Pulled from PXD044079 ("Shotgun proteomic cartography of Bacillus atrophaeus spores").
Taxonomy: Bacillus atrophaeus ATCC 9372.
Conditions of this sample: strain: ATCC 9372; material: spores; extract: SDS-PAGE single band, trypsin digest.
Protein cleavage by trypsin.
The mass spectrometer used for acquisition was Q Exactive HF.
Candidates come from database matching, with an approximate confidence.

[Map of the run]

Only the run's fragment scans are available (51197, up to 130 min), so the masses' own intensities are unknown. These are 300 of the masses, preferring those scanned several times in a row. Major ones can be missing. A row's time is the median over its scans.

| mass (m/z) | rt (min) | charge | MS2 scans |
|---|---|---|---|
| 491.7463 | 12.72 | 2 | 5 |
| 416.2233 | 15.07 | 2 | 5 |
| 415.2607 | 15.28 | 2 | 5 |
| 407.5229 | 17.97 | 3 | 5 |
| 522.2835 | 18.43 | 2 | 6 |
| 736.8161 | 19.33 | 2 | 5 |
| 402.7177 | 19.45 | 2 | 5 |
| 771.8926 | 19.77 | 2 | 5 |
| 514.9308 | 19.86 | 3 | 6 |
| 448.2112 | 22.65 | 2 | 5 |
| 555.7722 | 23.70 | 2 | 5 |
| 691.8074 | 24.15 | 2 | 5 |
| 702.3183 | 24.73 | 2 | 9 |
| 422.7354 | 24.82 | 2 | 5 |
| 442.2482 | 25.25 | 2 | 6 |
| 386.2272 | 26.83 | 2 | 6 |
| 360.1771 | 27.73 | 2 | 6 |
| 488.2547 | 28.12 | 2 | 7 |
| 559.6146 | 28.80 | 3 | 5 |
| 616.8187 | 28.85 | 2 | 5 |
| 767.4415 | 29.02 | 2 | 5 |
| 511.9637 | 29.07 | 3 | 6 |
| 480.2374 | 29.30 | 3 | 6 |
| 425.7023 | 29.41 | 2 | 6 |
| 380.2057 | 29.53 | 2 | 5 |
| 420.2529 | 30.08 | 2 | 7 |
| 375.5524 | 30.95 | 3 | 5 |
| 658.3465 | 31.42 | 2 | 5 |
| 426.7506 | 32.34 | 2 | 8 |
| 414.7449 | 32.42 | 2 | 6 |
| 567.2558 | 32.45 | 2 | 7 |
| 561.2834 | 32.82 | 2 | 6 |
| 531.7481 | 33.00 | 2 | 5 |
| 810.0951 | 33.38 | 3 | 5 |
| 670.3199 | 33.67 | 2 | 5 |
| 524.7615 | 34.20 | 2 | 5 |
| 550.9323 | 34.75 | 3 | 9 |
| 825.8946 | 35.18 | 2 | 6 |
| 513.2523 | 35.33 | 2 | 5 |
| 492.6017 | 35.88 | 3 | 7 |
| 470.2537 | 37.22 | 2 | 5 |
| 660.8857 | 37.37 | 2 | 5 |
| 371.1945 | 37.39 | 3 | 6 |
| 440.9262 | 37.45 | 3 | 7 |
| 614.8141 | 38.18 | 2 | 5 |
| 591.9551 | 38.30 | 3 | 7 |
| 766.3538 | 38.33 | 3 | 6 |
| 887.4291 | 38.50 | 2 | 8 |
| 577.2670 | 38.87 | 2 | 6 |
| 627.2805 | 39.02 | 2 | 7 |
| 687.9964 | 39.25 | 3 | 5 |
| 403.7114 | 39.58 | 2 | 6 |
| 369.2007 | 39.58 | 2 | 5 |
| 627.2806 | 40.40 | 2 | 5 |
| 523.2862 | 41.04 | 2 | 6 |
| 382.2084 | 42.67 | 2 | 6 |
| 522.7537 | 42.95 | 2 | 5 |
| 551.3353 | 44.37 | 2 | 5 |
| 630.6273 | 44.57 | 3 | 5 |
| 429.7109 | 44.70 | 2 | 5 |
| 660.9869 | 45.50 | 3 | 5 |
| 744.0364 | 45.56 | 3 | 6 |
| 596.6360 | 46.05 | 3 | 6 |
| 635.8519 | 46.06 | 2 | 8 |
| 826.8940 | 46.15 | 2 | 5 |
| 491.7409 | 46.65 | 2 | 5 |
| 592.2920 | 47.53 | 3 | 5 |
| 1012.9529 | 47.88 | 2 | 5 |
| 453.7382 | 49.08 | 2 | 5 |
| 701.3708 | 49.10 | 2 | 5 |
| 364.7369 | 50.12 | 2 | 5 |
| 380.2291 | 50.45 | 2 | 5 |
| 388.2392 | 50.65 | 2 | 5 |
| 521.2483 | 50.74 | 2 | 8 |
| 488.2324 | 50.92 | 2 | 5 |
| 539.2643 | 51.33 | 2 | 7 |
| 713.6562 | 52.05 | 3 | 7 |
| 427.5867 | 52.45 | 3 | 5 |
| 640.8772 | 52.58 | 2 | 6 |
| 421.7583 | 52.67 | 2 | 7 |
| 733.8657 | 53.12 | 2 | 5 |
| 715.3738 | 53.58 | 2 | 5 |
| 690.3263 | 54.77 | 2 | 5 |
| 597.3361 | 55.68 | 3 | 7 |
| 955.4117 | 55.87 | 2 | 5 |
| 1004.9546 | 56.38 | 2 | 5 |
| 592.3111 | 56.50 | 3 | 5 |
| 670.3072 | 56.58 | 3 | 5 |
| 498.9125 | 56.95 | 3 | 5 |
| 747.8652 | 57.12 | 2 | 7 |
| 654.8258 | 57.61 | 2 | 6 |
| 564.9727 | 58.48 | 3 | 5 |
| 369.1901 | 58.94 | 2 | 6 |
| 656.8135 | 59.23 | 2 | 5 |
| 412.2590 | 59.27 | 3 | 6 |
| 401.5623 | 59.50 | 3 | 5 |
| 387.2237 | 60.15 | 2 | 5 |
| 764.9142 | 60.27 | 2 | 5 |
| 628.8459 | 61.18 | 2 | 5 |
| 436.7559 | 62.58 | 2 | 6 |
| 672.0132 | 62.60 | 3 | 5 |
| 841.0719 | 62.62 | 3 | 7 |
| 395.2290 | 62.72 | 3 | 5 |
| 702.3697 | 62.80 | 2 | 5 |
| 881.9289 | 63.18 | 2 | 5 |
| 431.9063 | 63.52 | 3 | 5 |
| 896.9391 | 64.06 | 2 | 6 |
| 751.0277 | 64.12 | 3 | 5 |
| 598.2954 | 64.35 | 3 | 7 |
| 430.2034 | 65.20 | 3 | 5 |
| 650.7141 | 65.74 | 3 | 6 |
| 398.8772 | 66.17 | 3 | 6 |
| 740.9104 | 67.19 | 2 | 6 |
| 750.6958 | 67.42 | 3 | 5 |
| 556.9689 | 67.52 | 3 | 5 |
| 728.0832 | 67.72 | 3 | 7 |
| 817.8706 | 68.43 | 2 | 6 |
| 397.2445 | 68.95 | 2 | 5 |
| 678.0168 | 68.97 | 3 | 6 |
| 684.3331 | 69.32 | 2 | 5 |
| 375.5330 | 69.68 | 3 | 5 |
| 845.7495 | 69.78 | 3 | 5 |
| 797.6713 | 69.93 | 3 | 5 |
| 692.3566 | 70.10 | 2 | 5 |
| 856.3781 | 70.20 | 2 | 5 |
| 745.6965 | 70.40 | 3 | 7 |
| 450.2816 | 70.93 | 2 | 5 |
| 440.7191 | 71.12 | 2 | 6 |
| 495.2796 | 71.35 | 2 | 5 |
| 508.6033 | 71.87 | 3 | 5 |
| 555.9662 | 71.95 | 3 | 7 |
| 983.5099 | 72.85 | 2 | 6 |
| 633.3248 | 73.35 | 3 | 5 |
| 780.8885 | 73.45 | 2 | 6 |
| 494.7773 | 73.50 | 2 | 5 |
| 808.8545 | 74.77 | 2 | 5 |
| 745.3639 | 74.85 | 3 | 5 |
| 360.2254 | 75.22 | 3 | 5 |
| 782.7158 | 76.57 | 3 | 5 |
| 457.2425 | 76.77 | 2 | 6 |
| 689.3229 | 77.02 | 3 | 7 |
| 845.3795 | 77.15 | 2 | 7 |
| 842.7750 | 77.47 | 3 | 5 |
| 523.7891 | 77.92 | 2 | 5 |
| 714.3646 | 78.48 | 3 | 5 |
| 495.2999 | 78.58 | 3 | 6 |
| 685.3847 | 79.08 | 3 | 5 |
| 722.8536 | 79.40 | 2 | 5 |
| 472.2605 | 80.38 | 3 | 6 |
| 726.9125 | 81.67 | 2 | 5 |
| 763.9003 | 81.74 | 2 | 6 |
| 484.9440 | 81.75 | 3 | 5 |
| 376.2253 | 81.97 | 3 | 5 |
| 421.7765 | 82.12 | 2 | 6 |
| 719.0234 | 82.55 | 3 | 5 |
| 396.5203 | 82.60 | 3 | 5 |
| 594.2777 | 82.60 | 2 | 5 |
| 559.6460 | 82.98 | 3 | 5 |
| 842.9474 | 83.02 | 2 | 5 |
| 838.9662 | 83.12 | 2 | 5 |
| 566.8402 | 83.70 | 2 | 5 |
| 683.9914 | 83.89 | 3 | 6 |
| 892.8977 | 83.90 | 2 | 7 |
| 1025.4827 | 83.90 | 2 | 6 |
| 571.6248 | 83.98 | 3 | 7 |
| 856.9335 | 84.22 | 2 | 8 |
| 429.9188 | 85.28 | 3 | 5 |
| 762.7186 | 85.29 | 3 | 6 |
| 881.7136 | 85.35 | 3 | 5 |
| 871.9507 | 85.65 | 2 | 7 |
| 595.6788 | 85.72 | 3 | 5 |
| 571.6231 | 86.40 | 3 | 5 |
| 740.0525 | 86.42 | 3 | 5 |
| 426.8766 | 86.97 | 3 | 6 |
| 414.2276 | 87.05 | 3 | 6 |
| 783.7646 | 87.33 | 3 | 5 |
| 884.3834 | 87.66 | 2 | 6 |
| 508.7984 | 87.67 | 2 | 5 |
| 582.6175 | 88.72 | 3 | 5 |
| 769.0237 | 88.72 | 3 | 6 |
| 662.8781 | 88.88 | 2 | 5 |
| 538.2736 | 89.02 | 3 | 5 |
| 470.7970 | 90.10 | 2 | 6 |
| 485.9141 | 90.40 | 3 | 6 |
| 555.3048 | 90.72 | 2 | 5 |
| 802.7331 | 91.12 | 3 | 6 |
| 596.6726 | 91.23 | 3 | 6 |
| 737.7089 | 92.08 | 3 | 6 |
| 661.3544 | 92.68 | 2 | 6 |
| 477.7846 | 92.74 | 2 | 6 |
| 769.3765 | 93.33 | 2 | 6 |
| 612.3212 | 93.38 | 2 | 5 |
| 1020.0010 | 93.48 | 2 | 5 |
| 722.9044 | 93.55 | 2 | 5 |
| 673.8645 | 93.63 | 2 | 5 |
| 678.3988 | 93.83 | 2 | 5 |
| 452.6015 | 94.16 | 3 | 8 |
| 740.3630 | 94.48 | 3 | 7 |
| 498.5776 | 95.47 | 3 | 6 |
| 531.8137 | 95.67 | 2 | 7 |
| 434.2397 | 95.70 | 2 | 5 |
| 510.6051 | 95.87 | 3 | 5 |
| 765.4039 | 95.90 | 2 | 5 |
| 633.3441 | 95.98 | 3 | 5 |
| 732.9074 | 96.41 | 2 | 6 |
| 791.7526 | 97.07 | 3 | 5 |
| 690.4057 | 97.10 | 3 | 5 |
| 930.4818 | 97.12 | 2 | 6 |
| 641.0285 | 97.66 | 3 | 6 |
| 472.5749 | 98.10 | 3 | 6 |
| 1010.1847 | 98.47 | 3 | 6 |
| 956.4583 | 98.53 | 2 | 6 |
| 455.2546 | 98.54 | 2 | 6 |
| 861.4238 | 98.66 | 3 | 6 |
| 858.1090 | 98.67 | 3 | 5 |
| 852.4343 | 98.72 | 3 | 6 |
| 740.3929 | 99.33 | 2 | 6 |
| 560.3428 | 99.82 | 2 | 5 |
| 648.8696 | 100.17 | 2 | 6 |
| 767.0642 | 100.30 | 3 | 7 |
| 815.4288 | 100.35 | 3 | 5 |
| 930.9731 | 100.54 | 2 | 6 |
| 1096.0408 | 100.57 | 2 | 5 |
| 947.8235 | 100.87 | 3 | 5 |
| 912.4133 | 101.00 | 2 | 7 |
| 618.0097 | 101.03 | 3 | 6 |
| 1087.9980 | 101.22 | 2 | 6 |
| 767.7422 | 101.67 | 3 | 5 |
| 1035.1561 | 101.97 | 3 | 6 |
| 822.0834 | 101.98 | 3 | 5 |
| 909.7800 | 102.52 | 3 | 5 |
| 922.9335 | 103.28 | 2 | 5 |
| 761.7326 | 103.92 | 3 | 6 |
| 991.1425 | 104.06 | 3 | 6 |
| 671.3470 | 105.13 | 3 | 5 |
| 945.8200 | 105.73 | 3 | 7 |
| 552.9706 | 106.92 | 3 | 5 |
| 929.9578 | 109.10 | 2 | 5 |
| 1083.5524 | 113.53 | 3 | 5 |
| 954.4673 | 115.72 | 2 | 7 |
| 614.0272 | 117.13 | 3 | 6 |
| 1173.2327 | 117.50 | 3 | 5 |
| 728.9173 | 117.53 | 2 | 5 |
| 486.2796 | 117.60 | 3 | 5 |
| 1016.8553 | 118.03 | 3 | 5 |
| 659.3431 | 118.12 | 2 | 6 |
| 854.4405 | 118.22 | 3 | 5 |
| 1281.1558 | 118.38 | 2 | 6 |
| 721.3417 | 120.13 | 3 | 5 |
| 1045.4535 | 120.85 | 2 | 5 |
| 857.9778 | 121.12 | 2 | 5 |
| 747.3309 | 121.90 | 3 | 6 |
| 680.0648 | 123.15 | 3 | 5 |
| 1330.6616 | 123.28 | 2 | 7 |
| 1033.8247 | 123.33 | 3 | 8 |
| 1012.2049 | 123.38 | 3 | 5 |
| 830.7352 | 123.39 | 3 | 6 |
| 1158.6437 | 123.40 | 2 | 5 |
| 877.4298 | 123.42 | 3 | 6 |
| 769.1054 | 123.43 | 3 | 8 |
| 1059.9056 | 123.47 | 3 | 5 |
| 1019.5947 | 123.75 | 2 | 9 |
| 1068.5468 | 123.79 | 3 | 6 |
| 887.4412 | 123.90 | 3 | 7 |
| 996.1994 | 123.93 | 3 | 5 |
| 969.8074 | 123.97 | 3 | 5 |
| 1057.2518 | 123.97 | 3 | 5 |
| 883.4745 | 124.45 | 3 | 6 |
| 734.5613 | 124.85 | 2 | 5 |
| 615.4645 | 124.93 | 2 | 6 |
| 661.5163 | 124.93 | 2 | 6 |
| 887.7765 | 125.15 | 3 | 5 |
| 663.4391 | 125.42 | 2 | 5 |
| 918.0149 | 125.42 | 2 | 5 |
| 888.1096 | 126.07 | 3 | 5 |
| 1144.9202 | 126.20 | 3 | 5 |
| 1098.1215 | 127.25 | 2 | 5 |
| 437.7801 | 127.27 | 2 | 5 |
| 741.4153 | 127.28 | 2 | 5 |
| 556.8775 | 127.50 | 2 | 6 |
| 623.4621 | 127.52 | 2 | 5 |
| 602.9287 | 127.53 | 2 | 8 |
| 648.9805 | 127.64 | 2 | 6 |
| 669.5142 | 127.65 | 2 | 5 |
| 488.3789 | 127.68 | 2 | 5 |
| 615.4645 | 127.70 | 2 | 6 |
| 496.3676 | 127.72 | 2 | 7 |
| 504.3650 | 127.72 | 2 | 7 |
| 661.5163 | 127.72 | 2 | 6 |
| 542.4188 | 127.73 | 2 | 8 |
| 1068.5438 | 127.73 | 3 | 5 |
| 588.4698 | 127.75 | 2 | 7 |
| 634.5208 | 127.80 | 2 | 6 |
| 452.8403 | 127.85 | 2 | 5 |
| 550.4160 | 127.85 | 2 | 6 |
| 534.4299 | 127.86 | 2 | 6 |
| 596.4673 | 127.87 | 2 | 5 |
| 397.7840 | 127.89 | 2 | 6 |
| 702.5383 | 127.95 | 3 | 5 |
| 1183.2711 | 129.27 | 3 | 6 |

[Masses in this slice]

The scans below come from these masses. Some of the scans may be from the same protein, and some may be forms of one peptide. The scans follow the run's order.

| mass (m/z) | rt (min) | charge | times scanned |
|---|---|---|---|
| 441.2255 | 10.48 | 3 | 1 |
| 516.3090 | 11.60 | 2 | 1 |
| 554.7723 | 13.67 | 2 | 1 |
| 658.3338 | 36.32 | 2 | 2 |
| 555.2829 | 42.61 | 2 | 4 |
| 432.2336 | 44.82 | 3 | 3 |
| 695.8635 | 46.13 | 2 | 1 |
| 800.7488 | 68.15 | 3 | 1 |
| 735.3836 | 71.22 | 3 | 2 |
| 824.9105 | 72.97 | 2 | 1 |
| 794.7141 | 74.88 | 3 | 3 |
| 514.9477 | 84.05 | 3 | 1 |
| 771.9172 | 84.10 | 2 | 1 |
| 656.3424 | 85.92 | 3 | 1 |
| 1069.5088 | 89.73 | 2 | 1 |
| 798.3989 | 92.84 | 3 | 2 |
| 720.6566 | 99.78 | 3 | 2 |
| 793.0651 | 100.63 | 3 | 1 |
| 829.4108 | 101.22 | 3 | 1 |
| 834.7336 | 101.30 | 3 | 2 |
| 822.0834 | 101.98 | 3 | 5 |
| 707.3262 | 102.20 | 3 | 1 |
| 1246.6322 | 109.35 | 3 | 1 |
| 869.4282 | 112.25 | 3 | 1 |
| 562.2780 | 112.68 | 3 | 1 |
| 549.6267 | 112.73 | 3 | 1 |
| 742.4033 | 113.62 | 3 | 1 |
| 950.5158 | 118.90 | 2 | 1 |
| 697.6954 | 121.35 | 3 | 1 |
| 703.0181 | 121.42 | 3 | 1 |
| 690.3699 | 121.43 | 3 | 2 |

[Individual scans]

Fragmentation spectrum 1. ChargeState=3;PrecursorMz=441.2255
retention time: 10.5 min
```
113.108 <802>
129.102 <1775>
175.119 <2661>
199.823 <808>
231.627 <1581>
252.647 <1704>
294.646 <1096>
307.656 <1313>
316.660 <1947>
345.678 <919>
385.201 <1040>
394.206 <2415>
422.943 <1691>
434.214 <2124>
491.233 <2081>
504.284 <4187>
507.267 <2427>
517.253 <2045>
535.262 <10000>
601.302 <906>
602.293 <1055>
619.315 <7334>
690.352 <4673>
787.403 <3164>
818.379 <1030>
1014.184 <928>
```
Candidate peptides:
1. GRGYTPADSNKR [0.99]
Protein: DNA-directed RNA polymerase subunit alpha (rpoA, A0ABM5M3N7)
Fragment matches:
- y1, 175.119
- y4^2, 252.647
- b6-H2O^2, 307.656
- b6^2, 316.660
- y6^2, 345.678
- y7-H2O^2, 385.201
- y7^2, 394.206
- b4, 434.214
- y4, 504.284
- a5, 507.267
- b5-H2O, 517.253
- b5, 535.262
- y5-H2O, 601.302
- y5-NH3, 602.293
- y5, 619.315
- y6, 690.352
- y7, 787.403
- b8, 818.379

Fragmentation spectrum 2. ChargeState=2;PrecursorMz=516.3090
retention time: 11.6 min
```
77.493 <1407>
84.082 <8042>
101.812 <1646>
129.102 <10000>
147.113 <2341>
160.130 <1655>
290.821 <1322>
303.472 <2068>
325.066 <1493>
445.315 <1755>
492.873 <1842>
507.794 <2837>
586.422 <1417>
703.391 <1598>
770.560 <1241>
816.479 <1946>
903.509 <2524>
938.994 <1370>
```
Candidate peptides:
1. KSLEEVKAK [0.99]
Protein: DNA-directed RNA polymerase subunit alpha (rpoA, A0ABM5M3N7)
Fragment matches:
- Imm-K-NH3, 84.082
- y1-H2O, 129.102
- y1, 147.113
- y4, 445.315
- prec-NH3^2, 507.794
- y6, 703.391
- y7, 816.479
- y8, 903.509

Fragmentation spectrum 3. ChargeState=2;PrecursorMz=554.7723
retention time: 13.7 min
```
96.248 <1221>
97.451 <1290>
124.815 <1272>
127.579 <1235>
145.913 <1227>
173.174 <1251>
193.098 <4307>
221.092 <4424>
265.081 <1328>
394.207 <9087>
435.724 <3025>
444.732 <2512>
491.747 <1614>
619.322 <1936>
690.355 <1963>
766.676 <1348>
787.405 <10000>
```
Against scan 1, this peptide measures about 213.12 Da lighter. The peaks in common include that scan's y5, y6, y7 and y7^2. Shifted by that mass: that scan's b4 to 221.092 (b2 here).
Candidate peptides:
1. GYTPADSNKR [0.90]
Protein: DNA-directed RNA polymerase subunit alpha (rpoA, A0ABM5M3N7)
Fragment matches:
- a2, 193.098
- b2, 221.092
- y7^2, 394.207
- y8-H2O^2, 435.724
- y8^2, 444.732
- y5, 619.322
- y6, 690.355
- y7, 787.405

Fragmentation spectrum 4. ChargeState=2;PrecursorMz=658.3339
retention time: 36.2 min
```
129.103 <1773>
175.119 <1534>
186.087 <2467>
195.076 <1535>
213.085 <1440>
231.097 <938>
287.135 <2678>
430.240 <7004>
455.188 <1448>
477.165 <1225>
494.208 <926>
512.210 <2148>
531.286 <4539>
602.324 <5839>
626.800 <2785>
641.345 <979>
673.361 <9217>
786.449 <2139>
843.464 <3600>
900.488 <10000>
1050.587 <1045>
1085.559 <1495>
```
Candidate peptides:
1. ETGQGGLAATPTGR [0.99]
Protein: L-serine dehydratase (BATR1942_05725, A0ABM5LW52)
Fragment matches:
- y1, 175.119
- internal GQ, 186.087
- b2-H2O, 213.085
- b2, 231.097
- internal TGQ, 287.135
- y4, 430.240
- b5-H2O, 455.188
- b6-H2O, 512.210
- y5, 531.286
- y6, 602.324
- y7, 673.361
- y8, 786.449
- y9, 843.464
- y10, 900.488
- y12, 1085.559

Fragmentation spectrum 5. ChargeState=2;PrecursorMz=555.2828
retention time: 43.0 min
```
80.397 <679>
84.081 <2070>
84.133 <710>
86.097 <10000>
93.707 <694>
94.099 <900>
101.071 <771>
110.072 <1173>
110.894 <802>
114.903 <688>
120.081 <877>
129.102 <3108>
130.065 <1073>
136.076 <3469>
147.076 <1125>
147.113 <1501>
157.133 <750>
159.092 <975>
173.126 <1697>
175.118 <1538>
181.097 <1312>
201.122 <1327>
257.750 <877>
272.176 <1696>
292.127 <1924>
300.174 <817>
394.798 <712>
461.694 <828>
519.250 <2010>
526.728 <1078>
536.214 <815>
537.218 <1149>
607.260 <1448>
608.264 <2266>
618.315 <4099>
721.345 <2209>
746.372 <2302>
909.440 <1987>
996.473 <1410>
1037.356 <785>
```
Candidate peptides:
1. LSYQVENTR [0.99]
Protein: DNA-directed RNA polymerase subunit alpha (rpoA, A0ABM5M3N7)
Fragment matches:
- Imm-L/I, 86.097
- Imm-Q, 101.071
- Imm-Y, 136.076
- a2, 173.126
- y1, 175.118
- b2, 201.122
- internal YQ, 292.127
- y4, 519.250
- y5, 618.315
- y6, 746.372
- y7, 909.440
- y8, 996.473

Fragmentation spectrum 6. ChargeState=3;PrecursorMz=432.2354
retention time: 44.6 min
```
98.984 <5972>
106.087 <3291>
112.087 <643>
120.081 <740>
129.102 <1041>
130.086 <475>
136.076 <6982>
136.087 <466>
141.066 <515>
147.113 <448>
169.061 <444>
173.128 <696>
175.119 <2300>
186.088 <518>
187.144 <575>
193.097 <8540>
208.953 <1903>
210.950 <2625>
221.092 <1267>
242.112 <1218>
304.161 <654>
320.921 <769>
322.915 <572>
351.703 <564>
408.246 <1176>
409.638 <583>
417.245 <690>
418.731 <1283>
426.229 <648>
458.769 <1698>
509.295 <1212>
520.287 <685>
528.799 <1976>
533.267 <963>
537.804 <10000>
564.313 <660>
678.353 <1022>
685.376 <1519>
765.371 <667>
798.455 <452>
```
Candidate peptides:
1. GYGTTLGNSLRR [0.99]
Protein: DNA-directed RNA polymerase subunit alpha (rpoA, A0ABM5M3N7)
Fragment matches:
- Imm-R-NH3, 112.087
- Imm-Y, 136.076
- y1, 175.119
- a2, 193.097
- b2, 221.092
- y6^2, 351.703
- y7^2, 408.246
- prec-H2O^3, 426.229
- y8^2, 458.769
- y9^2, 509.295
- y10-H2O^2, 528.799
- y10^2, 537.804
- y6-NH3, 685.376
- y7-NH3, 798.455

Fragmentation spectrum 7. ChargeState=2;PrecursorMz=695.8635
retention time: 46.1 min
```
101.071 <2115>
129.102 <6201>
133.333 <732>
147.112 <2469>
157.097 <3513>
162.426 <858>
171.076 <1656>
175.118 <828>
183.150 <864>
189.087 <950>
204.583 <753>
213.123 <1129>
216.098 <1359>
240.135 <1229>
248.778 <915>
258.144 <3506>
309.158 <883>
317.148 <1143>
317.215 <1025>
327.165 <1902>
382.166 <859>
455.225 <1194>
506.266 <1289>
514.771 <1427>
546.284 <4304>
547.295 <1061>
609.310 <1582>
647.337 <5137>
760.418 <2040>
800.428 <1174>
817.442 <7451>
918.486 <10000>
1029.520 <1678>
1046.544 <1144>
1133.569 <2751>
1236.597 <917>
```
Candidate peptides:
1. GVTSQTGLTGGDAVK [0.99]
Protein: L-serine dehydratase (BATR1942_05725, A0ABM5LW52)
Fragment matches:
- Imm-Q, 101.071
- a2, 129.102
- y1, 147.112
- b2, 157.097
- internal TS-H2O, 171.076
- internal TS, 189.087
- internal SQ, 216.098
- b3-H2O, 240.135
- b3, 258.144
- y3, 317.215
- b4-H2O, 327.165
- b5-H2O, 455.225
- y11-H2O^2, 514.771
- y6, 546.284
- y13-NH3^2, 609.310
- y7, 647.337
- y8, 760.418
- y9-NH3, 800.428
- y9, 817.442
- y10, 918.486
- y11-NH3, 1029.520
- y11, 1046.544
- y12, 1133.569

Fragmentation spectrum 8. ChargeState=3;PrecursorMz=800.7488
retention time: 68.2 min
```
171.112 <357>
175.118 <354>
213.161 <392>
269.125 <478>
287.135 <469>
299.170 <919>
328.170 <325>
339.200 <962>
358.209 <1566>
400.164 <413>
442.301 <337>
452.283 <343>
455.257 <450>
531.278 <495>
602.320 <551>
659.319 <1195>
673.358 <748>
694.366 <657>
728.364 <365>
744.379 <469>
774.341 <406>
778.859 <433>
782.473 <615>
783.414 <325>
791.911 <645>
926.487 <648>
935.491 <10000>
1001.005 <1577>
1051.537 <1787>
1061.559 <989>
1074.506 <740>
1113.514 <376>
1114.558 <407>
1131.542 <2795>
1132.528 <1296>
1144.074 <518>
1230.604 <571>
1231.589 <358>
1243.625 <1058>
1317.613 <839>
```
Compared with scan 4, this peptide measures about 1084.57 Da heavier. The peaks in common include that scan's y1, y5, y6 and y7.
Candidate peptides:
1. IGQTMPTSLRETGQGGLAATPTGR [0.90]
Protein: L-serine dehydratase (BATR1942_05725, A0ABM5LW52)
Fragment matches:
- b2, 171.112
- y1, 175.118
- internal GQT-H2O, 269.125
- internal GQT, 287.135
- b3, 299.170
- y5, 531.278
- y6, 602.320
- y7, 673.358
- y20^2, 1001.005
- y21^2, 1051.537
- y23^2, 1144.074

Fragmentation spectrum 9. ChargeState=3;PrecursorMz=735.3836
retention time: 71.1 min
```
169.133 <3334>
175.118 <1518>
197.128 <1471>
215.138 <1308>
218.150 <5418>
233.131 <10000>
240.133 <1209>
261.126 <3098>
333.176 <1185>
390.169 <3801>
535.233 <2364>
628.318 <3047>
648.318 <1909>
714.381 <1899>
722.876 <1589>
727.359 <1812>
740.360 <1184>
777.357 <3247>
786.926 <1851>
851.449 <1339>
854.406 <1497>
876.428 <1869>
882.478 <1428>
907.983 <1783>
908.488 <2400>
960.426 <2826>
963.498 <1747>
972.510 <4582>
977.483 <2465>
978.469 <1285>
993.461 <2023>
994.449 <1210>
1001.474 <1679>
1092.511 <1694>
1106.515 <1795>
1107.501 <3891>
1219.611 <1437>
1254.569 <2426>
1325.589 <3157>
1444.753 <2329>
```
Candidate peptides:
1. M(+15.99)IEIEKPKIETVEISDDAK [0.99]
Protein: DNA-directed RNA polymerase subunit alpha (rpoA, A0ABM5M3N7)
Fragment matches:
- b2-CH4SO, 197.128
- y2, 218.150
- a2, 233.131
- b2, 261.126
- y3, 333.176
- b3, 390.169
- y5, 535.233
- y6, 648.318
- b12^2, 714.381
- y13^2, 722.876
- y7, 777.357
- y14^2, 786.926
- y15^2, 851.449
- y8, 876.428
- y16^2, 907.983
- y16^2 M+1, 908.488
- y17-H2O^2, 963.498
- y17^2, 972.510
- y9, 977.483
- y10, 1106.515
- y11, 1219.611
- y13, 1444.753

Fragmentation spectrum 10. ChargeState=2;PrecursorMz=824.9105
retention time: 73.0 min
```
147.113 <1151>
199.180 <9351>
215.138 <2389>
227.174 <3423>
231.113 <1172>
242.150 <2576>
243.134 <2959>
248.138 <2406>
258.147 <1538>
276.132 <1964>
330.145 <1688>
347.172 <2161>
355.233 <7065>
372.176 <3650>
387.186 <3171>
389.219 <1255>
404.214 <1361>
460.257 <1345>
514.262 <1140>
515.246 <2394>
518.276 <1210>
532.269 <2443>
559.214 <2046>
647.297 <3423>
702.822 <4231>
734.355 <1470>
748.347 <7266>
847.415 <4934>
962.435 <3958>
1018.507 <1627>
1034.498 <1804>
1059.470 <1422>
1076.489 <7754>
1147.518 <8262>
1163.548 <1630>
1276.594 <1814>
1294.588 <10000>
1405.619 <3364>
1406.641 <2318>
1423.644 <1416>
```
Candidate peptides:
1. IIQFANDVTDQQEK [0.99]
Protein: LysR family transcriptional regulator (BATR1942_04835, A0ABM5LVN8)
Fragment matches:
- y1, 147.113
- a2, 199.180
- b2, 227.174
- internal IQ, 242.150
- internal QF-CO, 248.138
- y2-H2O, 258.147
- internal QF, 276.132
- internal QFA, 347.172
- b3, 355.233
- y3-NH3, 387.186
- internal IQF, 389.219
- y3, 404.214
- internal IQFA, 460.257
- y4-H2O, 514.262
- y4-NH3, 515.246
- y4, 532.269
- y5, 647.297
- y12-H2O^2, 702.822
- y6, 748.347
- y7, 847.415
- y8, 962.435
- y9-NH3, 1059.470
- y9, 1076.489
- y10, 1147.518
- y11-H2O, 1276.594
- y11, 1294.588
- y12-NH3, 1405.619

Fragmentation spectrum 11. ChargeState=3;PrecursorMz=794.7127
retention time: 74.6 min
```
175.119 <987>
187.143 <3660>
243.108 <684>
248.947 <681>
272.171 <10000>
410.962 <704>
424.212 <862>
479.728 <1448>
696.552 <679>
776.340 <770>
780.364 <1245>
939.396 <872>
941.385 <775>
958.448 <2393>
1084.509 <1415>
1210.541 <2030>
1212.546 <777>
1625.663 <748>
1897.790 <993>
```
Candidate peptides: none found

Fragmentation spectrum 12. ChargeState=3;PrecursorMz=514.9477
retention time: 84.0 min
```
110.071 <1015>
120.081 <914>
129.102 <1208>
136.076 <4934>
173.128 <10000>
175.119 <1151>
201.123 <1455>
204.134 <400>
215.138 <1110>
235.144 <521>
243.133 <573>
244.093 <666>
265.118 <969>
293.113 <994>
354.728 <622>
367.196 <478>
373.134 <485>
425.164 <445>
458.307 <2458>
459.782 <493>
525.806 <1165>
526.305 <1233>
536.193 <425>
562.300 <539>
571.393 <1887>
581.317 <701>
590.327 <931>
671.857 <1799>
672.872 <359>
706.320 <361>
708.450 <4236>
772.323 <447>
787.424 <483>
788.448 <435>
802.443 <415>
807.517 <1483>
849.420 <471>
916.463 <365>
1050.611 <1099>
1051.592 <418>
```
Candidate peptides:
1. SLYEDQVHIGIIR [0.99]
Protein: LysR family transcriptional regulator (BATR1942_04835, A0ABM5LVN8)
Fragment matches:
- Imm-H, 110.071
- Imm-Y, 136.076
- a2, 173.128
- y1, 175.119
- b2, 201.123
- internal DQ, 244.093
- internal YE-CO, 265.118
- internal YE, 293.113
- y6^2, 354.728
- internal EDQ, 373.134
- y4, 458.307
- y8-NH3^2, 459.782
- y9^2, 525.806
- y9^2 M+1, 526.305
- y5, 571.393
- y10-H2O^2, 581.317
- y10^2, 590.327
- y11^2, 671.857
- y6, 708.450
- y7, 807.517
- y9, 1050.611

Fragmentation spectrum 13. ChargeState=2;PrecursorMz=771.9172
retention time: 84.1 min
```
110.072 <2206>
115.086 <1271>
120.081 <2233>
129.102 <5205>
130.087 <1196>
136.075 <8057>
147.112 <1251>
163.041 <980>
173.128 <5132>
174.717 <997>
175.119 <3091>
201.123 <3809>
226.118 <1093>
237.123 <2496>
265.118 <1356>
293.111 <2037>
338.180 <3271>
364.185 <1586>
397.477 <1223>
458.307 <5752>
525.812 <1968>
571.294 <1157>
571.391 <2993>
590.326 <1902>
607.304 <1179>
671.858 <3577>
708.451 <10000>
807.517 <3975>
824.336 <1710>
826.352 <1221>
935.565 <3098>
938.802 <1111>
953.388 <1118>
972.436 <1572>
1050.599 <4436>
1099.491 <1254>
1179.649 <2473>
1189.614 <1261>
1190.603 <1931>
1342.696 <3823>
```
The same neutral mass as scan 12, at another charge and at about the same time. Shared peaks include scan 12's y4, y5, y6, y7, y9, y9^2, y10^2 and y11^2.
Candidate peptides:
1. SLYEDQVHIGIIR [0.99]
Protein: LysR family transcriptional regulator (BATR1942_04835, A0ABM5LVN8)
Fragment matches:
- Imm-H, 110.072
- Imm-Y, 136.075
- a2, 173.128
- y1, 175.119
- b2, 201.123
- internal YE-CO, 265.118
- internal YE, 293.111
- b3, 364.185
- y4, 458.307
- y9^2, 525.812
- y5, 571.391
- y10^2, 590.326
- y11^2, 671.858
- y6, 708.451
- y7, 807.517
- y8, 935.565
- b8, 972.436
- y9, 1050.599
- y10, 1179.649
- y11, 1342.696

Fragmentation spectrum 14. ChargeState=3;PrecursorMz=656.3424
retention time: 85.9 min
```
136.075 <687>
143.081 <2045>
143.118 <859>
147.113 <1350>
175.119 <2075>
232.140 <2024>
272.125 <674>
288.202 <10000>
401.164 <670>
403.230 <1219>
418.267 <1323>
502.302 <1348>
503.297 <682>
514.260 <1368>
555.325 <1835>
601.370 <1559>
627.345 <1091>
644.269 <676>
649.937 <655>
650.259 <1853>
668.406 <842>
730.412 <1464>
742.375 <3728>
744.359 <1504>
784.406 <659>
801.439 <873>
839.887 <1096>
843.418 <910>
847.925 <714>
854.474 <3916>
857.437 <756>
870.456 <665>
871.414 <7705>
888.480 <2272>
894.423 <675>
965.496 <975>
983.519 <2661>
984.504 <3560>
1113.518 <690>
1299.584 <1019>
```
Candidate peptides:
1. IREDIDELEGEIHGTLK [0.99]
Protein: LysR family transcriptional regulator (BATR1942_04835, A0ABM5LVN8)
Fragment matches:
- y1, 147.113
- y4, 418.267
- b4, 514.260
- y5, 555.325
- b5, 627.345
- y6, 668.406
- b6, 742.375
- a7, 843.418
- y8, 854.474
- b7, 871.414
- y9-H2O, 965.496
- y9, 983.519
- b8, 984.504

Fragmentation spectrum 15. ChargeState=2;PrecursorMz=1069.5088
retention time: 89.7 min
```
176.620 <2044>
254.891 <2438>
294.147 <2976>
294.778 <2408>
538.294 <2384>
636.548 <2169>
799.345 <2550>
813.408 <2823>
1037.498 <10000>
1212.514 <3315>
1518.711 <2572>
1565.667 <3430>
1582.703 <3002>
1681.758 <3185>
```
Candidate peptides:
1. AGINTVQELANKTEEDMM(+15.99)K [0.65]
2. AGINTVQELANKTEEDM(+15.99)MK [0.20]
The peaks do not settle the modification site.
Protein: DNA-directed RNA polymerase subunit alpha (rpoA, A0ABM5M3N7)
Fragment matches, assuming the first:
- y2, 294.147
- b6-H2O, 538.294
- b8, 813.408
- prec-CH4SO^2, 1037.498
- y10, 1212.514
- y13-CH4SO, 1518.711
- y13-NH3, 1565.667
- y13, 1582.703
- y14, 1681.758

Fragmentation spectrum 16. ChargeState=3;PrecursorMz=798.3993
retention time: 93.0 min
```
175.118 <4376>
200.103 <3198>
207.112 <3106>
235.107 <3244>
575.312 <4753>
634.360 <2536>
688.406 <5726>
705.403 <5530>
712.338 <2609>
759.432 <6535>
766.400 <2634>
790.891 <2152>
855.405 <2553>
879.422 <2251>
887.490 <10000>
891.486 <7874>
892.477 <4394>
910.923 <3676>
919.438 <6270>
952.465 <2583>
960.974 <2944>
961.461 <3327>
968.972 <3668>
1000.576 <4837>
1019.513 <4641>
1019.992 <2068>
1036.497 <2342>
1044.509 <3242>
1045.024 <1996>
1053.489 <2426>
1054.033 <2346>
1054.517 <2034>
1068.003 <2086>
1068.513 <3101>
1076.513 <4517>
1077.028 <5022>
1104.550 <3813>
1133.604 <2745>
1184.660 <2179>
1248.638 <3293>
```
Candidate peptides:
1. AGINTVQELANKTEEDM(+15.99)MKVR [0.55]
2. AGINTVQELANKTEEDMM(+15.99)KVR [0.35]
The peaks do not settle the modification site.
Protein: DNA-directed RNA polymerase subunit alpha (rpoA, A0ABM5M3N7)
Fragment matches, assuming the first:
- y1, 175.118
- y13^2, 790.891
- y14^2, 855.405
- y15-NH3^2, 910.923
- y15^2, 919.438
- y16^2, 968.972
- y17^2, 1019.513
- y18-NH3^2, 1068.003
- y18-NH3^2 M+1, 1068.513
- y18^2, 1076.513
Likely co-fragmented peptide: AQM(+15.99)TM(+15.99)IQAITDALR [z=2] - b2 200.103, y5 575.312, y7 759.432, y8 887.490, y9 1000.576

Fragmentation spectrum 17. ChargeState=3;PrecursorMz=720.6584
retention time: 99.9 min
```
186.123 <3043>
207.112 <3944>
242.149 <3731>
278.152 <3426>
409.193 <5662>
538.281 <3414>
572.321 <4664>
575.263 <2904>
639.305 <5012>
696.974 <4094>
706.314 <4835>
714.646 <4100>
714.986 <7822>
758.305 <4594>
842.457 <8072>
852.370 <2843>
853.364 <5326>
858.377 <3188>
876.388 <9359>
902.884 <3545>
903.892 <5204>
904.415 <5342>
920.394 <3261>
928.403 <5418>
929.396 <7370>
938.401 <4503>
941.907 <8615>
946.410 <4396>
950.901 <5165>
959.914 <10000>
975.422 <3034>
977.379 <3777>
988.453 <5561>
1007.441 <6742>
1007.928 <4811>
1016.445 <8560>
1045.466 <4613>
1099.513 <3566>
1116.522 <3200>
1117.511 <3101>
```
Candidate peptides:
1. AGINTVQELANKTEEDMMK with a calcium ion in place of two protons (+37.947 Da) (unlocalised) [0.40]
2. anything else [0.60]
Protein: DNA-directed RNA polymerase subunit alpha (rpoA, A0ABM5M3N7), if the peptide is right
Fragment matches:
- b3, 242.149
- y2, 278.152
- y3, 409.193
- b12^2, 639.305
- y18^3, 696.974
- prec-H2O^3, 714.646
- prec-NH3^3, 714.986
- y14^2, 852.370
- b16^2, 876.388
- y15^2, 902.884
- b17^2, 941.907
- y16-H2O^2, 950.901
- y16^2, 959.914
- b18^2, 1007.441
- y17-NH3^2, 1007.928
- y17^2, 1016.445

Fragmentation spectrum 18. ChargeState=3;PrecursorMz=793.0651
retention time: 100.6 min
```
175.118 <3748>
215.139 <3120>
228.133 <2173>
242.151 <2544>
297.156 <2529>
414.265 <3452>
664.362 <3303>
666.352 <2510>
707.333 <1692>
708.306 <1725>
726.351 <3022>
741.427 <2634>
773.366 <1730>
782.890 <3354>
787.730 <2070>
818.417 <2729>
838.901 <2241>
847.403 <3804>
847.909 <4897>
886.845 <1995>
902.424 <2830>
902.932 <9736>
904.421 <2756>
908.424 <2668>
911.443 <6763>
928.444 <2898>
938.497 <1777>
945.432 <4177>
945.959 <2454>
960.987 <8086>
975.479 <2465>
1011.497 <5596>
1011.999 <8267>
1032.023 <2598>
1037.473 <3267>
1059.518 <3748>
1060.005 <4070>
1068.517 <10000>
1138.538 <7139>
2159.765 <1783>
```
Candidate peptides:
1. AGINTVQELANKTEEDMMKVR [0.99]
Protein: DNA-directed RNA polymerase subunit alpha (rpoA, A0ABM5M3N7)
Fragment matches:
- y1, 175.118
- internal IN, 228.133
- b3, 242.151
- y5, 664.362
- b7-H2O, 666.352
- y12^2, 726.351
- y13^2, 782.890
- y14-NH3^2, 838.901
- y14^2, 847.403
- y14^2 M+1, 847.909
- y15-H2O^2, 902.424
- y15-NH3^2, 902.932
- y7, 908.424
- y15^2, 911.443
- y16^2, 960.987
- y17^2, 1011.497
- y17^2 M+1, 1011.999
- y8, 1037.473
- y18-H2O^2, 1059.518
- y18-NH3^2, 1060.005
- y18^2, 1068.517
- y9, 1138.538

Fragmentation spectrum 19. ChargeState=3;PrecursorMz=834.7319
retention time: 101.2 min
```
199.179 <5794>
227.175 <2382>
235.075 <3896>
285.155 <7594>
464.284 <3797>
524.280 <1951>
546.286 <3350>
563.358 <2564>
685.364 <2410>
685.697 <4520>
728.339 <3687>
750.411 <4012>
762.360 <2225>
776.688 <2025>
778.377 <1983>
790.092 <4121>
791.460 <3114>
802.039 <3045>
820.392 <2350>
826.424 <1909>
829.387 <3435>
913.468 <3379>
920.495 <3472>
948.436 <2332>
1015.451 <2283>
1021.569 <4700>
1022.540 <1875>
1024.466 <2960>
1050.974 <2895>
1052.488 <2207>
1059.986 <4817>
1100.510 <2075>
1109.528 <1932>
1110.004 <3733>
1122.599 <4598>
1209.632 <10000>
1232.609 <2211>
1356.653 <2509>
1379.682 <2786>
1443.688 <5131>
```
Candidate peptides:
1. VGQVANYDKLTLDVWTDGSTGPK, carrying a calcium ion in place of two protons (+37.947 Da) at an undetermined site [0.40]
2. anything else [0.60]
Protein: DNA-directed RNA polymerase subunit alpha (rpoA, A0ABM5M3N7), if the peptide is right
Fragment matches:
- b3, 285.155
- y6, 546.286
- b13^2, 728.339
- y8, 762.360
- y9, 948.436
- y18-H2O^2, 1015.451
- y18^2, 1024.466
- b19^2, 1050.974
- y19^2, 1059.986
- y20-H2O^2, 1100.510
- y20^2, 1109.528

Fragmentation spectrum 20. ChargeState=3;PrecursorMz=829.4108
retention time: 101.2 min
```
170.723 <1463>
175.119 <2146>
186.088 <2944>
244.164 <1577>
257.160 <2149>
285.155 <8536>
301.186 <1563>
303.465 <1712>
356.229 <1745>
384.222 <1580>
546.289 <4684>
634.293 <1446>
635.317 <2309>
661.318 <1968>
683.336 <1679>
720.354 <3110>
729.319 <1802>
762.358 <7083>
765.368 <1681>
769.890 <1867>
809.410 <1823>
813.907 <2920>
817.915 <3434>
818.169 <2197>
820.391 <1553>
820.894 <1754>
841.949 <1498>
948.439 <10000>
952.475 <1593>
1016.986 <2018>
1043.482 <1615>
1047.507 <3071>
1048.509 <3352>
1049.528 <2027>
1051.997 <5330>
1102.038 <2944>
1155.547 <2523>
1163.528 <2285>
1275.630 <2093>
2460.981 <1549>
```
Candidate peptides:
1. VGQVANYDKLTLDVWTDGSTGPK plus a sodium ion in place of a proton (+21.982 Da), site not determined [0.40]
2. anything else [0.60]
Protein: DNA-directed RNA polymerase subunit alpha (rpoA, A0ABM5M3N7), if the peptide is right
Fragment matches:
- internal GQ, 186.088
- y2, 244.164
- a3, 257.160
- b3, 285.155
- y3, 301.186
- a4, 356.229
- b4, 384.222
- y6, 546.289
- y7, 661.318
- b13^2, 720.354
- y8, 762.358
- b14^2, 769.890
- y9, 948.439
- y19-NH3^2, 1043.482
- y10, 1047.507
- y10 M+1, 1048.509
- y19^2, 1051.997
- y12, 1275.630

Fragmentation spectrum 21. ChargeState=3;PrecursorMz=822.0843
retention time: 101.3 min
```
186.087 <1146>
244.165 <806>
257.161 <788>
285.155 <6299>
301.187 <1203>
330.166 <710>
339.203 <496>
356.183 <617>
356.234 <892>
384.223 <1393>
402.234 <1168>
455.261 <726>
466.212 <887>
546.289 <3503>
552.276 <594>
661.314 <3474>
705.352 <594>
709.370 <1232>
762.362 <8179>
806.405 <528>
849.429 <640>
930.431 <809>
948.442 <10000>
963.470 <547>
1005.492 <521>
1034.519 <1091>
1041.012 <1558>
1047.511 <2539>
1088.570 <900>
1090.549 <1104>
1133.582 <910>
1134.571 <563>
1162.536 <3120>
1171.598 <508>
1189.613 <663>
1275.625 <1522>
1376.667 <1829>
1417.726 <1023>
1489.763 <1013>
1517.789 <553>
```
Candidate peptides:
1. VGQVANYDKLTLDVWTDGSTGPK [0.99]
Protein: DNA-directed RNA polymerase subunit alpha (rpoA, A0ABM5M3N7)
Fragment matches:
- internal GQ, 186.087
- y2, 244.165
- a3, 257.161
- b3, 285.155
- y3, 301.187
- internal TLD, 330.166
- b4, 384.223
- y4, 402.234
- b5, 455.261
- y9-NH3^2, 466.212
- y6, 546.289
- b6-NH3, 552.276
- y7, 661.314
- b13^2, 709.370
- y8, 762.362
- y9-H2O, 930.431
- y9, 948.442
- y18^2, 1005.492
- y19^2, 1041.012
- y10, 1047.511
- b10, 1088.570
- y20^2, 1090.549
- y11, 1162.536
- b11-H2O, 1171.598
- b11, 1189.613
- y12, 1275.625
- y13, 1376.667
- b13, 1417.726
- y14, 1489.763

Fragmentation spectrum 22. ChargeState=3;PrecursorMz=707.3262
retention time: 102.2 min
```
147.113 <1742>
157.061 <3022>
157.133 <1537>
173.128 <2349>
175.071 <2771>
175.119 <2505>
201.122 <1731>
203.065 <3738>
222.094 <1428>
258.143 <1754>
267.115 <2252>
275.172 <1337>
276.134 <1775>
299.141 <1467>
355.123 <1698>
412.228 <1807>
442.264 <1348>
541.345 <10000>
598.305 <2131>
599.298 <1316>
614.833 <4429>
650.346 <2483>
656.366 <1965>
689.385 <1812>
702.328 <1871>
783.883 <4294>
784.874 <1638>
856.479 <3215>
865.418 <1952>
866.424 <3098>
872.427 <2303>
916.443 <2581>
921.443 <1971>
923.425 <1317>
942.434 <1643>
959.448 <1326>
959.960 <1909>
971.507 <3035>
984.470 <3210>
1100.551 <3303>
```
Candidate peptides:
1. SDSTYFQEIQHWWHQK [0.99]
Protein: LysR family transcriptional regulator (BATR1942_04835, A0ABM5LVN8)
Fragment matches:
- y1, 147.113
- a2, 175.071
- b2, 203.065
- y2-NH3, 258.143
- y2, 275.172
- y3, 412.228
- y4, 598.305
- y11^2, 783.883
- y12^2, 865.418
- y6, 921.443
- y14^2, 959.448

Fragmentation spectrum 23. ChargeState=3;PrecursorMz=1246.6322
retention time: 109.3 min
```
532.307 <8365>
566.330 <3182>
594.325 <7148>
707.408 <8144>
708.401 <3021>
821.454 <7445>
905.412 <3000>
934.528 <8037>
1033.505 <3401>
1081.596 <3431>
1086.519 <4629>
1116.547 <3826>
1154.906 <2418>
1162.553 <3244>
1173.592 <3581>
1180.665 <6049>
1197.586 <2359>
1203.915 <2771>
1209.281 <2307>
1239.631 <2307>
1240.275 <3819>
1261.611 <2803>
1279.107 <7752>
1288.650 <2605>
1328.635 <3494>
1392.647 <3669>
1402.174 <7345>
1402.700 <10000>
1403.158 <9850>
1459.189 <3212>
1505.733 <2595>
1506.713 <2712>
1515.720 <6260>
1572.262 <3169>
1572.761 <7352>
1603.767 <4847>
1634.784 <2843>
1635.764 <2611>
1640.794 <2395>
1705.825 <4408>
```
Candidate peptides:
1. ILTEHLNIFVGLTDEAQHAEIMVEKEEDQKEK with an M+1 precursor [0.99]
Protein: DNA-directed RNA polymerase subunit alpha (rpoA, A0ABM5M3N7)
Fragment matches:
- y4, 532.307
- a5, 566.330
- b5, 594.325
- b6, 707.408
- b7, 821.454
- y7, 905.412
- b8, 934.528
- y8, 1033.505
- b9, 1081.596
- b20^2, 1116.547
- y9, 1162.553
- b10, 1180.665
- prec-H2O^3, 1240.275
- y10, 1261.611
- y22^2, 1279.107
- y23^2, 1328.635
- y11, 1392.647
- y24^2, 1402.174
- y12, 1505.733
- y26-H2O^2, 1506.713
- y26^2, 1515.720
- y27^2, 1572.262
- y27^2 M+1, 1572.761
- y13, 1634.784
- y28^2, 1640.794
- y14, 1705.825

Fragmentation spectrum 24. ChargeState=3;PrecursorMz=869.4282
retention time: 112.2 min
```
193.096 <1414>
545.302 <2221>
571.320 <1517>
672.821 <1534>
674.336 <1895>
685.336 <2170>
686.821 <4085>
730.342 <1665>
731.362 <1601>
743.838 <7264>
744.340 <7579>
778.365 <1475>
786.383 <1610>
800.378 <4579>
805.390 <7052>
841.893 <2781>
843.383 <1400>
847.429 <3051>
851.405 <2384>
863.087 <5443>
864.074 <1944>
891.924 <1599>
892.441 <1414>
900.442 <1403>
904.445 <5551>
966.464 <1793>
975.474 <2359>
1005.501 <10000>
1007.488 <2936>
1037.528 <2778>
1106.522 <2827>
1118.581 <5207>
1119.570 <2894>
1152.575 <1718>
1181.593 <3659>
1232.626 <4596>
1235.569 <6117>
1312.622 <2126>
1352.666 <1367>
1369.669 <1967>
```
Candidate peptides:
1. TRAEIFEQMEHNLTVMEAAVER with an M+2 precursor [0.99]
Protein: L-serine dehydratase (BATR1942_05725, A0ABM5LW52)
Fragment matches:
- y5, 545.302
- b5, 571.320
- y6, 674.336
- y12^2, 685.336
- b11^2, 686.821
- b12^2, 743.838
- b12^2 M+1, 744.340
- b13^2, 800.378
- y7, 805.390
- b14-H2O^2, 841.893
- b7, 847.429
- prec-NH3^3, 863.087
- b15-NH3^2, 891.924
- b15^2, 900.442
- y8, 904.445
- b8, 975.474
- y9, 1005.501
- b9, 1106.522
- y10, 1118.581
- y11, 1232.626
- b10, 1235.569
- y12-NH3, 1352.666
- y12, 1369.669

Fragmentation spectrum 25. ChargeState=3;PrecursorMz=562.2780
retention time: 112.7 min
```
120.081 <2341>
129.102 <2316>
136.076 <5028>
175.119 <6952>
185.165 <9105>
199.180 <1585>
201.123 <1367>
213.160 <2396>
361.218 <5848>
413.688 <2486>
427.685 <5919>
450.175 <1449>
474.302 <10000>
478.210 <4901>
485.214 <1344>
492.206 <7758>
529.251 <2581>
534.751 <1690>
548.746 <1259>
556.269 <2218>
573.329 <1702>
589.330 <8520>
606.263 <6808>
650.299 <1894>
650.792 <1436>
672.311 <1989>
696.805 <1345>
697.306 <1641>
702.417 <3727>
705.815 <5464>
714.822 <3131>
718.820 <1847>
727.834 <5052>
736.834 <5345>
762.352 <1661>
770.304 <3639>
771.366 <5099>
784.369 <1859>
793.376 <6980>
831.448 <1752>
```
Candidate peptides:
1. VLEMTIEELDLSVR + a calcium ion in place of two protons (+37.947 Da) (site open) [0.90]
Protein: DNA-directed RNA polymerase subunit alpha (rpoA, A0ABM5M3N7)
Fragment matches:
- y1, 175.119
- a2, 185.165
- internal LS, 201.123
- b2, 213.160
- y3, 361.218
- y4, 474.302
- y13^3, 529.251
- y9^2, 556.269
- y5, 589.330
- y11^2, 672.311
- y6, 702.417
- y12-H2O^2, 727.834
- y12^2, 736.834
- y13-H2O^2, 784.369
- y13^2, 793.376
- y7, 831.448

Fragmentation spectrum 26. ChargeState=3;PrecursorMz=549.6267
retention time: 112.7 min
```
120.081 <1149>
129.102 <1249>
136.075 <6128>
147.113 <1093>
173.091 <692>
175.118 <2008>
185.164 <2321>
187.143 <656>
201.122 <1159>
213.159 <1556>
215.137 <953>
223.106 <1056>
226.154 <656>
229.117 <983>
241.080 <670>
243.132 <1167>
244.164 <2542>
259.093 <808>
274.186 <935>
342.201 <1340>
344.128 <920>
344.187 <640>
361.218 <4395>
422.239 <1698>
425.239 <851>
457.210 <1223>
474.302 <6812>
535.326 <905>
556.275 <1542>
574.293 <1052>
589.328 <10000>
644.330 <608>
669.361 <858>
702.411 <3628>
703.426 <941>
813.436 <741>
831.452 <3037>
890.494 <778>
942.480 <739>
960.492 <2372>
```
Compared with scan 25, the neutral mass is about 37.95 Da lighter. Recurring here: scan 25's b2, y1, y3, y4, y5, y6 and y7.
Candidate peptides:
1. VLEMTIEELDLSVR [0.99]
Protein: DNA-directed RNA polymerase subunit alpha (rpoA, A0ABM5M3N7)
Fragment matches:
- y1, 175.118
- a2, 185.164
- internal TI-CO, 187.143
- internal LS, 201.122
- b2, 213.159
- internal TI, 215.137
- internal LD, 229.117
- internal EE-H2O, 241.080
- internal LE, 243.132
- internal EE, 259.093
- y2, 274.186
- b3, 342.201
- y3-NH3, 344.187
- y3, 361.218
- y4, 474.302
- b5-H2O, 556.275
- b5, 574.293
- y5, 589.328
- y11-H2O^2, 644.330
- b6-H2O, 669.361
- y6, 702.411
- y7-H2O, 813.436
- y7, 831.452
- y8-H2O, 942.480
- y8, 960.492

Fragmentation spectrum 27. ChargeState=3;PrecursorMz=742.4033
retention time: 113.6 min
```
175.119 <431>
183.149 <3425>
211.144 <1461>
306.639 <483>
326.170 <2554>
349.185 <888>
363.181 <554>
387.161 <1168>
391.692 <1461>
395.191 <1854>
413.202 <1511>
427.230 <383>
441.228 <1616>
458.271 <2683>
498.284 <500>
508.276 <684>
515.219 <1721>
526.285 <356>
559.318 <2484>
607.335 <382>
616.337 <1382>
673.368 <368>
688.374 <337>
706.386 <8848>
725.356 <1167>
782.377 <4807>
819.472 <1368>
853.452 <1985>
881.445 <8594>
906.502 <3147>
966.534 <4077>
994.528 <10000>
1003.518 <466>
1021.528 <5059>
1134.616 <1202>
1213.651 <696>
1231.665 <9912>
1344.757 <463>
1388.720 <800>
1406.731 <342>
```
Candidate peptides:
1. RDDQPIGVIPIDSIFTPVSR [0.99]
Protein: DNA-directed RNA polymerase subunit alpha (rpoA, A0ABM5M3N7)
Fragment matches:
- y1, 175.119
- internal PI-CO, 183.149
- internal PI, 211.144
- b5^2, 306.639
- internal PID, 326.170
- b6^2, 363.181
- b3, 387.161
- b7^2, 391.692
- internal PIDS, 413.202
- b8^2, 441.228
- y4, 458.271
- b4, 515.219
- internal PIDSI, 526.285
- y5, 559.318
- y11-H2O^2, 607.335
- y11^2, 616.337
- y6-H2O, 688.374
- y6, 706.386
- b6, 725.356
- b7, 782.377
- y7, 819.472
- a8, 853.452
- b8, 881.445
- y8, 906.502
- a9, 966.534
- b9, 994.528
- y9-H2O, 1003.518
- y9, 1021.528
- y10, 1134.616
- y11-H2O, 1213.651
- y11, 1231.665
- y12, 1344.757
- b13-H2O, 1388.720
- b13, 1406.731

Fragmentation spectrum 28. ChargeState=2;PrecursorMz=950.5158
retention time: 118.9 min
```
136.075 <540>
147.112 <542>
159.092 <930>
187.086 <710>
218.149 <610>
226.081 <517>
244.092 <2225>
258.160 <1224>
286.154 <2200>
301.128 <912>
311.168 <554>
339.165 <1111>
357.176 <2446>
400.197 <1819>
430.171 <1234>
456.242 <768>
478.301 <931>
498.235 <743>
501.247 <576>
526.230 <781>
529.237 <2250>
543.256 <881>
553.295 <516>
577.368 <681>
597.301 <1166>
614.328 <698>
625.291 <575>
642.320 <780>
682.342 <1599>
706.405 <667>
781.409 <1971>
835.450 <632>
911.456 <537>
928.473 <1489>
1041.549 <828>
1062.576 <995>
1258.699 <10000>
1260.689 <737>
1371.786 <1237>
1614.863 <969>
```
Candidate peptides:
1. VWNELPVNLEEVFIAK [0.99]
Protein: ABC transporter ATP-binding protein (BATR1942_12995, A0ABM5M059)
Fragment matches:
- y1, 147.112
- Imm-W, 159.092
- y2, 218.149
- internal NE-H2O, 226.081
- internal NE, 244.092
- a2, 258.160
- b2, 286.154
- internal WN, 301.128
- internal PVN, 311.168
- internal NEL-H2O, 339.165
- internal NEL, 357.176
- b3, 400.197
- internal WNE, 430.171
- internal VNLE, 456.242
- y4, 478.301
- a4, 501.247
- b4, 529.237
- internal WNEL, 543.256
- internal PVNLE, 553.295
- y5, 577.368
- a5, 614.328
- b5-NH3, 625.291
- b5, 642.320
- internal PVNLEE, 682.342
- y6, 706.405
- y7, 835.450
- y9, 1062.576
- y11, 1258.699
- y12, 1371.786
- y14, 1614.863

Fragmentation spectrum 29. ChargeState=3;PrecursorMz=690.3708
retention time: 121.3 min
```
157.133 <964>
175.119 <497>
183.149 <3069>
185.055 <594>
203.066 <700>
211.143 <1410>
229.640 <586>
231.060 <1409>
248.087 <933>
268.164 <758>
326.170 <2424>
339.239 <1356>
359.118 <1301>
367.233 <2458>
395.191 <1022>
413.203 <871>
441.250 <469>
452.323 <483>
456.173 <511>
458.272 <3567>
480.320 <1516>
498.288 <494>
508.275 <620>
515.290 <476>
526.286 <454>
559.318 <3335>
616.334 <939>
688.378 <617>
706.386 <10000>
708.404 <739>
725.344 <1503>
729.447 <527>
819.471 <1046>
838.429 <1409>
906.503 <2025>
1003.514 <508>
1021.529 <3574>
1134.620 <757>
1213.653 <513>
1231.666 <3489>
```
Against scan 27, the neutral mass is about 156.10 Da lighter. Recurring here: scan 27's y5, y6, y7, y8, y9, y10, y11 and y11^2. Shifted by that mass: that scan's b3 to 231.060 (b2 here), b4 to 359.118 (b3 here), b8 to 725.344 (b7 here), b9 to 838.429 (b8 here).
Candidate peptides:
1. DDQPIGVIPIDSIFTPVSR [0.99]
Protein: DNA-directed RNA polymerase subunit alpha (rpoA, A0ABM5M3N7)
Fragment matches:
- y1, 175.119
- internal PI-CO, 183.149
- a2, 203.066
- internal PI, 211.143
- y4^2, 229.640
- b2, 231.060
- internal PIG, 268.164
- internal PID, 326.170
- b3, 359.118
- internal PIGV, 367.233
- internal PIDS, 413.203
- b4, 456.173
- y4, 458.272
- internal PIGVI, 480.320
- internal PIDSI, 526.286
- y5, 559.318
- y11^2, 616.334
- y6-H2O, 688.378
- y6, 706.386
- b7, 725.344
- y7, 819.471
- b8, 838.429
- y8, 906.503
- y9-H2O, 1003.514
- y9, 1021.529
- y10, 1134.620
- y11-H2O, 1213.653
- y11, 1231.666

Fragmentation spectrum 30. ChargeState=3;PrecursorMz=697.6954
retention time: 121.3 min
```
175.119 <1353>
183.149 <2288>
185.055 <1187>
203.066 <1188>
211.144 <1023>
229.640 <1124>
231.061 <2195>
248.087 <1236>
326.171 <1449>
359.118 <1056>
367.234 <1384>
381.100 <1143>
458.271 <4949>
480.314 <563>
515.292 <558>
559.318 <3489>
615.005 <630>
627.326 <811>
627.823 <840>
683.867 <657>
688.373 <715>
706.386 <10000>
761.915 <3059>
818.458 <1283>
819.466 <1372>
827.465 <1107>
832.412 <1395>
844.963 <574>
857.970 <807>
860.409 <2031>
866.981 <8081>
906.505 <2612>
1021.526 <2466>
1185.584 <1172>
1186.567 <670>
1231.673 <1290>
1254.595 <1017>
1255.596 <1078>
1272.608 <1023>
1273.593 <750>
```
Candidate peptides: no peptide assigned

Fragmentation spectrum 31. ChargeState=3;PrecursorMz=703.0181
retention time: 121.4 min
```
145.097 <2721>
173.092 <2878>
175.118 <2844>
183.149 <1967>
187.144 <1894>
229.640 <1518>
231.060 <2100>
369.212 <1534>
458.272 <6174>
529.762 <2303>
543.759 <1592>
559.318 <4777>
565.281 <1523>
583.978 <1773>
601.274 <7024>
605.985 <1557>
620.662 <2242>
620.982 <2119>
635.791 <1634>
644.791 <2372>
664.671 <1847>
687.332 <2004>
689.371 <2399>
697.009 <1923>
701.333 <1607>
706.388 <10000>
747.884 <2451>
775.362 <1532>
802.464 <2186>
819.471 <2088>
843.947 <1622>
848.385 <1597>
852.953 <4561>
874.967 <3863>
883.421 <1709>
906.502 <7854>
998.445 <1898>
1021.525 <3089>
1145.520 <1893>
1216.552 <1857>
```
Candidate peptides:
1. DDQPIGVIPIDSIFTPVSR, carrying a calcium ion in place of two protons (+37.947 Da) at an undetermined site [0.40]
2. anything else [0.60]
Protein: DNA-directed RNA polymerase subunit alpha (rpoA, A0ABM5M3N7), if the peptide is right
Fragment matches:
- y1, 175.118
- y4^2, 229.640
- b2, 231.060
- y4, 458.272
- y5, 559.318
- y18^3, 664.671
- prec-H2O^3, 697.009
- y6, 706.388
- y7, 819.471
- y16^2, 874.967
- y8, 906.502

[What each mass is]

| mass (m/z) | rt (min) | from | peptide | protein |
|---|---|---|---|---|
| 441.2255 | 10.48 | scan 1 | GRGYTPADSNKR | rpoA |
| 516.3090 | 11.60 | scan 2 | KSLEEVKAK | rpoA |
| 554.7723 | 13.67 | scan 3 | GYTPADSNKR | rpoA |
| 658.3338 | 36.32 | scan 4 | ETGQGGLAATPTGR | L-serine dehydratase (A0ABM5LW52) |
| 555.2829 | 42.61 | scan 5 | LSYQVENTR | rpoA |
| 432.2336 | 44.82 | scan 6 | GYGTTLGNSLRR | rpoA |
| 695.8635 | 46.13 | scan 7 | GVTSQTGLTGGDAVK | L-serine dehydratase (A0ABM5LW52) |
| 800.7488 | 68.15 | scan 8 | IGQTMPTSLRETGQGGLAATPTGR | L-serine dehydratase (A0ABM5LW52) |
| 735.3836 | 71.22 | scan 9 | M(+15.99)IEIEKPKIETVEISDDAK | rpoA |
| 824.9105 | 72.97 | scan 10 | IIQFANDVTDQQEK | LysR family transcriptional regulator (A0ABM5LVN8) |
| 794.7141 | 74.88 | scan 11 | no label | - |
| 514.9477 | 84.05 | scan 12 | SLYEDQVHIGIIR | LysR family transcriptional regulator (A0ABM5LVN8) |
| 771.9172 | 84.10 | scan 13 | SLYEDQVHIGIIR | LysR family transcriptional regulator (A0ABM5LVN8) |
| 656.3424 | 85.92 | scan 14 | IREDIDELEGEIHGTLK | LysR family transcriptional regulator (A0ABM5LVN8) |
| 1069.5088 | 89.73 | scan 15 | AGINTVQELANKTEEDMM(+15.99)K (site uncertain) | rpoA |
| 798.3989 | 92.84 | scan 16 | AGINTVQELANKTEEDM(+15.99)MKVR (site uncertain) | rpoA |
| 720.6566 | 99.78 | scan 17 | AGINTVQELANKTEEDMMK and a calcium ion in place of two protons (+37.947 Da), position not fixed by the fragments (only a guess) | rpoA, if the peptide is right |
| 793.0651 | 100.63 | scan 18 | AGINTVQELANKTEEDMMKVR | rpoA |
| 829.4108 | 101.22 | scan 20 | VGQVANYDKLTLDVWTDGSTGPK plus a sodium ion in place of a proton (+21.982 Da), site not determined (only a guess) | rpoA, if the peptide is right |
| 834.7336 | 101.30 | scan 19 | VGQVANYDKLTLDVWTDGSTGPK and a calcium ion in place of two protons (+37.947 Da), position not fixed by the fragments (only a guess) | rpoA, if the peptide is right |
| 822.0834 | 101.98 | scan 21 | VGQVANYDKLTLDVWTDGSTGPK | rpoA |
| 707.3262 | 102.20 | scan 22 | SDSTYFQEIQHWWHQK | LysR family transcriptional regulator (A0ABM5LVN8) |
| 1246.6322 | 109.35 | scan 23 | ILTEHLNIFVGLTDEAQHAEIMVEKEEDQKEK with an M+1 precursor | rpoA |
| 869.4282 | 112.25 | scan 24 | TRAEIFEQMEHNLTVMEAAVER with an M+2 precursor | L-serine dehydratase (A0ABM5LW52) |
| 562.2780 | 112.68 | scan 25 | VLEMTIEELDLSVR and a calcium ion in place of two protons (+37.947 Da), position not fixed by the fragments | rpoA |
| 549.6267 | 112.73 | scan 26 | VLEMTIEELDLSVR | rpoA |
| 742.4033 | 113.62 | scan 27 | RDDQPIGVIPIDSIFTPVSR | rpoA |
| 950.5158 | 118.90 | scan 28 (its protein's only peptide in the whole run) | VWNELPVNLEEVFIAK | ABC transporter ATP-binding protein (A0ABM5M059) (rests on one peptide) |
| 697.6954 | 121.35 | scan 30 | no label | - |
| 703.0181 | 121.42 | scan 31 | DDQPIGVIPIDSIFTPVSR with a calcium ion in place of two protons (+37.947 Da) (unlocalised) (only a guess) | rpoA, if the peptide is right |
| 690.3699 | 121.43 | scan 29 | DDQPIGVIPIDSIFTPVSR | rpoA |

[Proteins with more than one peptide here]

- Scans 1, 2, 3, 5, 6, 9, 15, 16, 18, 21, 23, 25, 26, 27 and 29: 13 peptides of DNA-directed RNA polymerase subunit alpha (rpoA, A0ABM5M3N7). These scans cover residues 1-19, 31-42, 145-207, 216-261, 269-289 and 294-302 of its 314 residues. Scans 17, 19, 20 and 31 may belong here too.
- Scans 4, 7, 8 and 24: 4 peptides of L-serine dehydratase (BATR1942_05725, A0ABM5LW52). These scans cover residues 34-55, 59-73 and 257-280 of its 299 residues.
- Scans 10, 12, 13, 14 and 22: 4 peptides of LysR family transcriptional regulator (BATR1942_04835, A0ABM5LVN8). These scans cover residues 64-94, 135-147 and 189-204 of its 293 residues.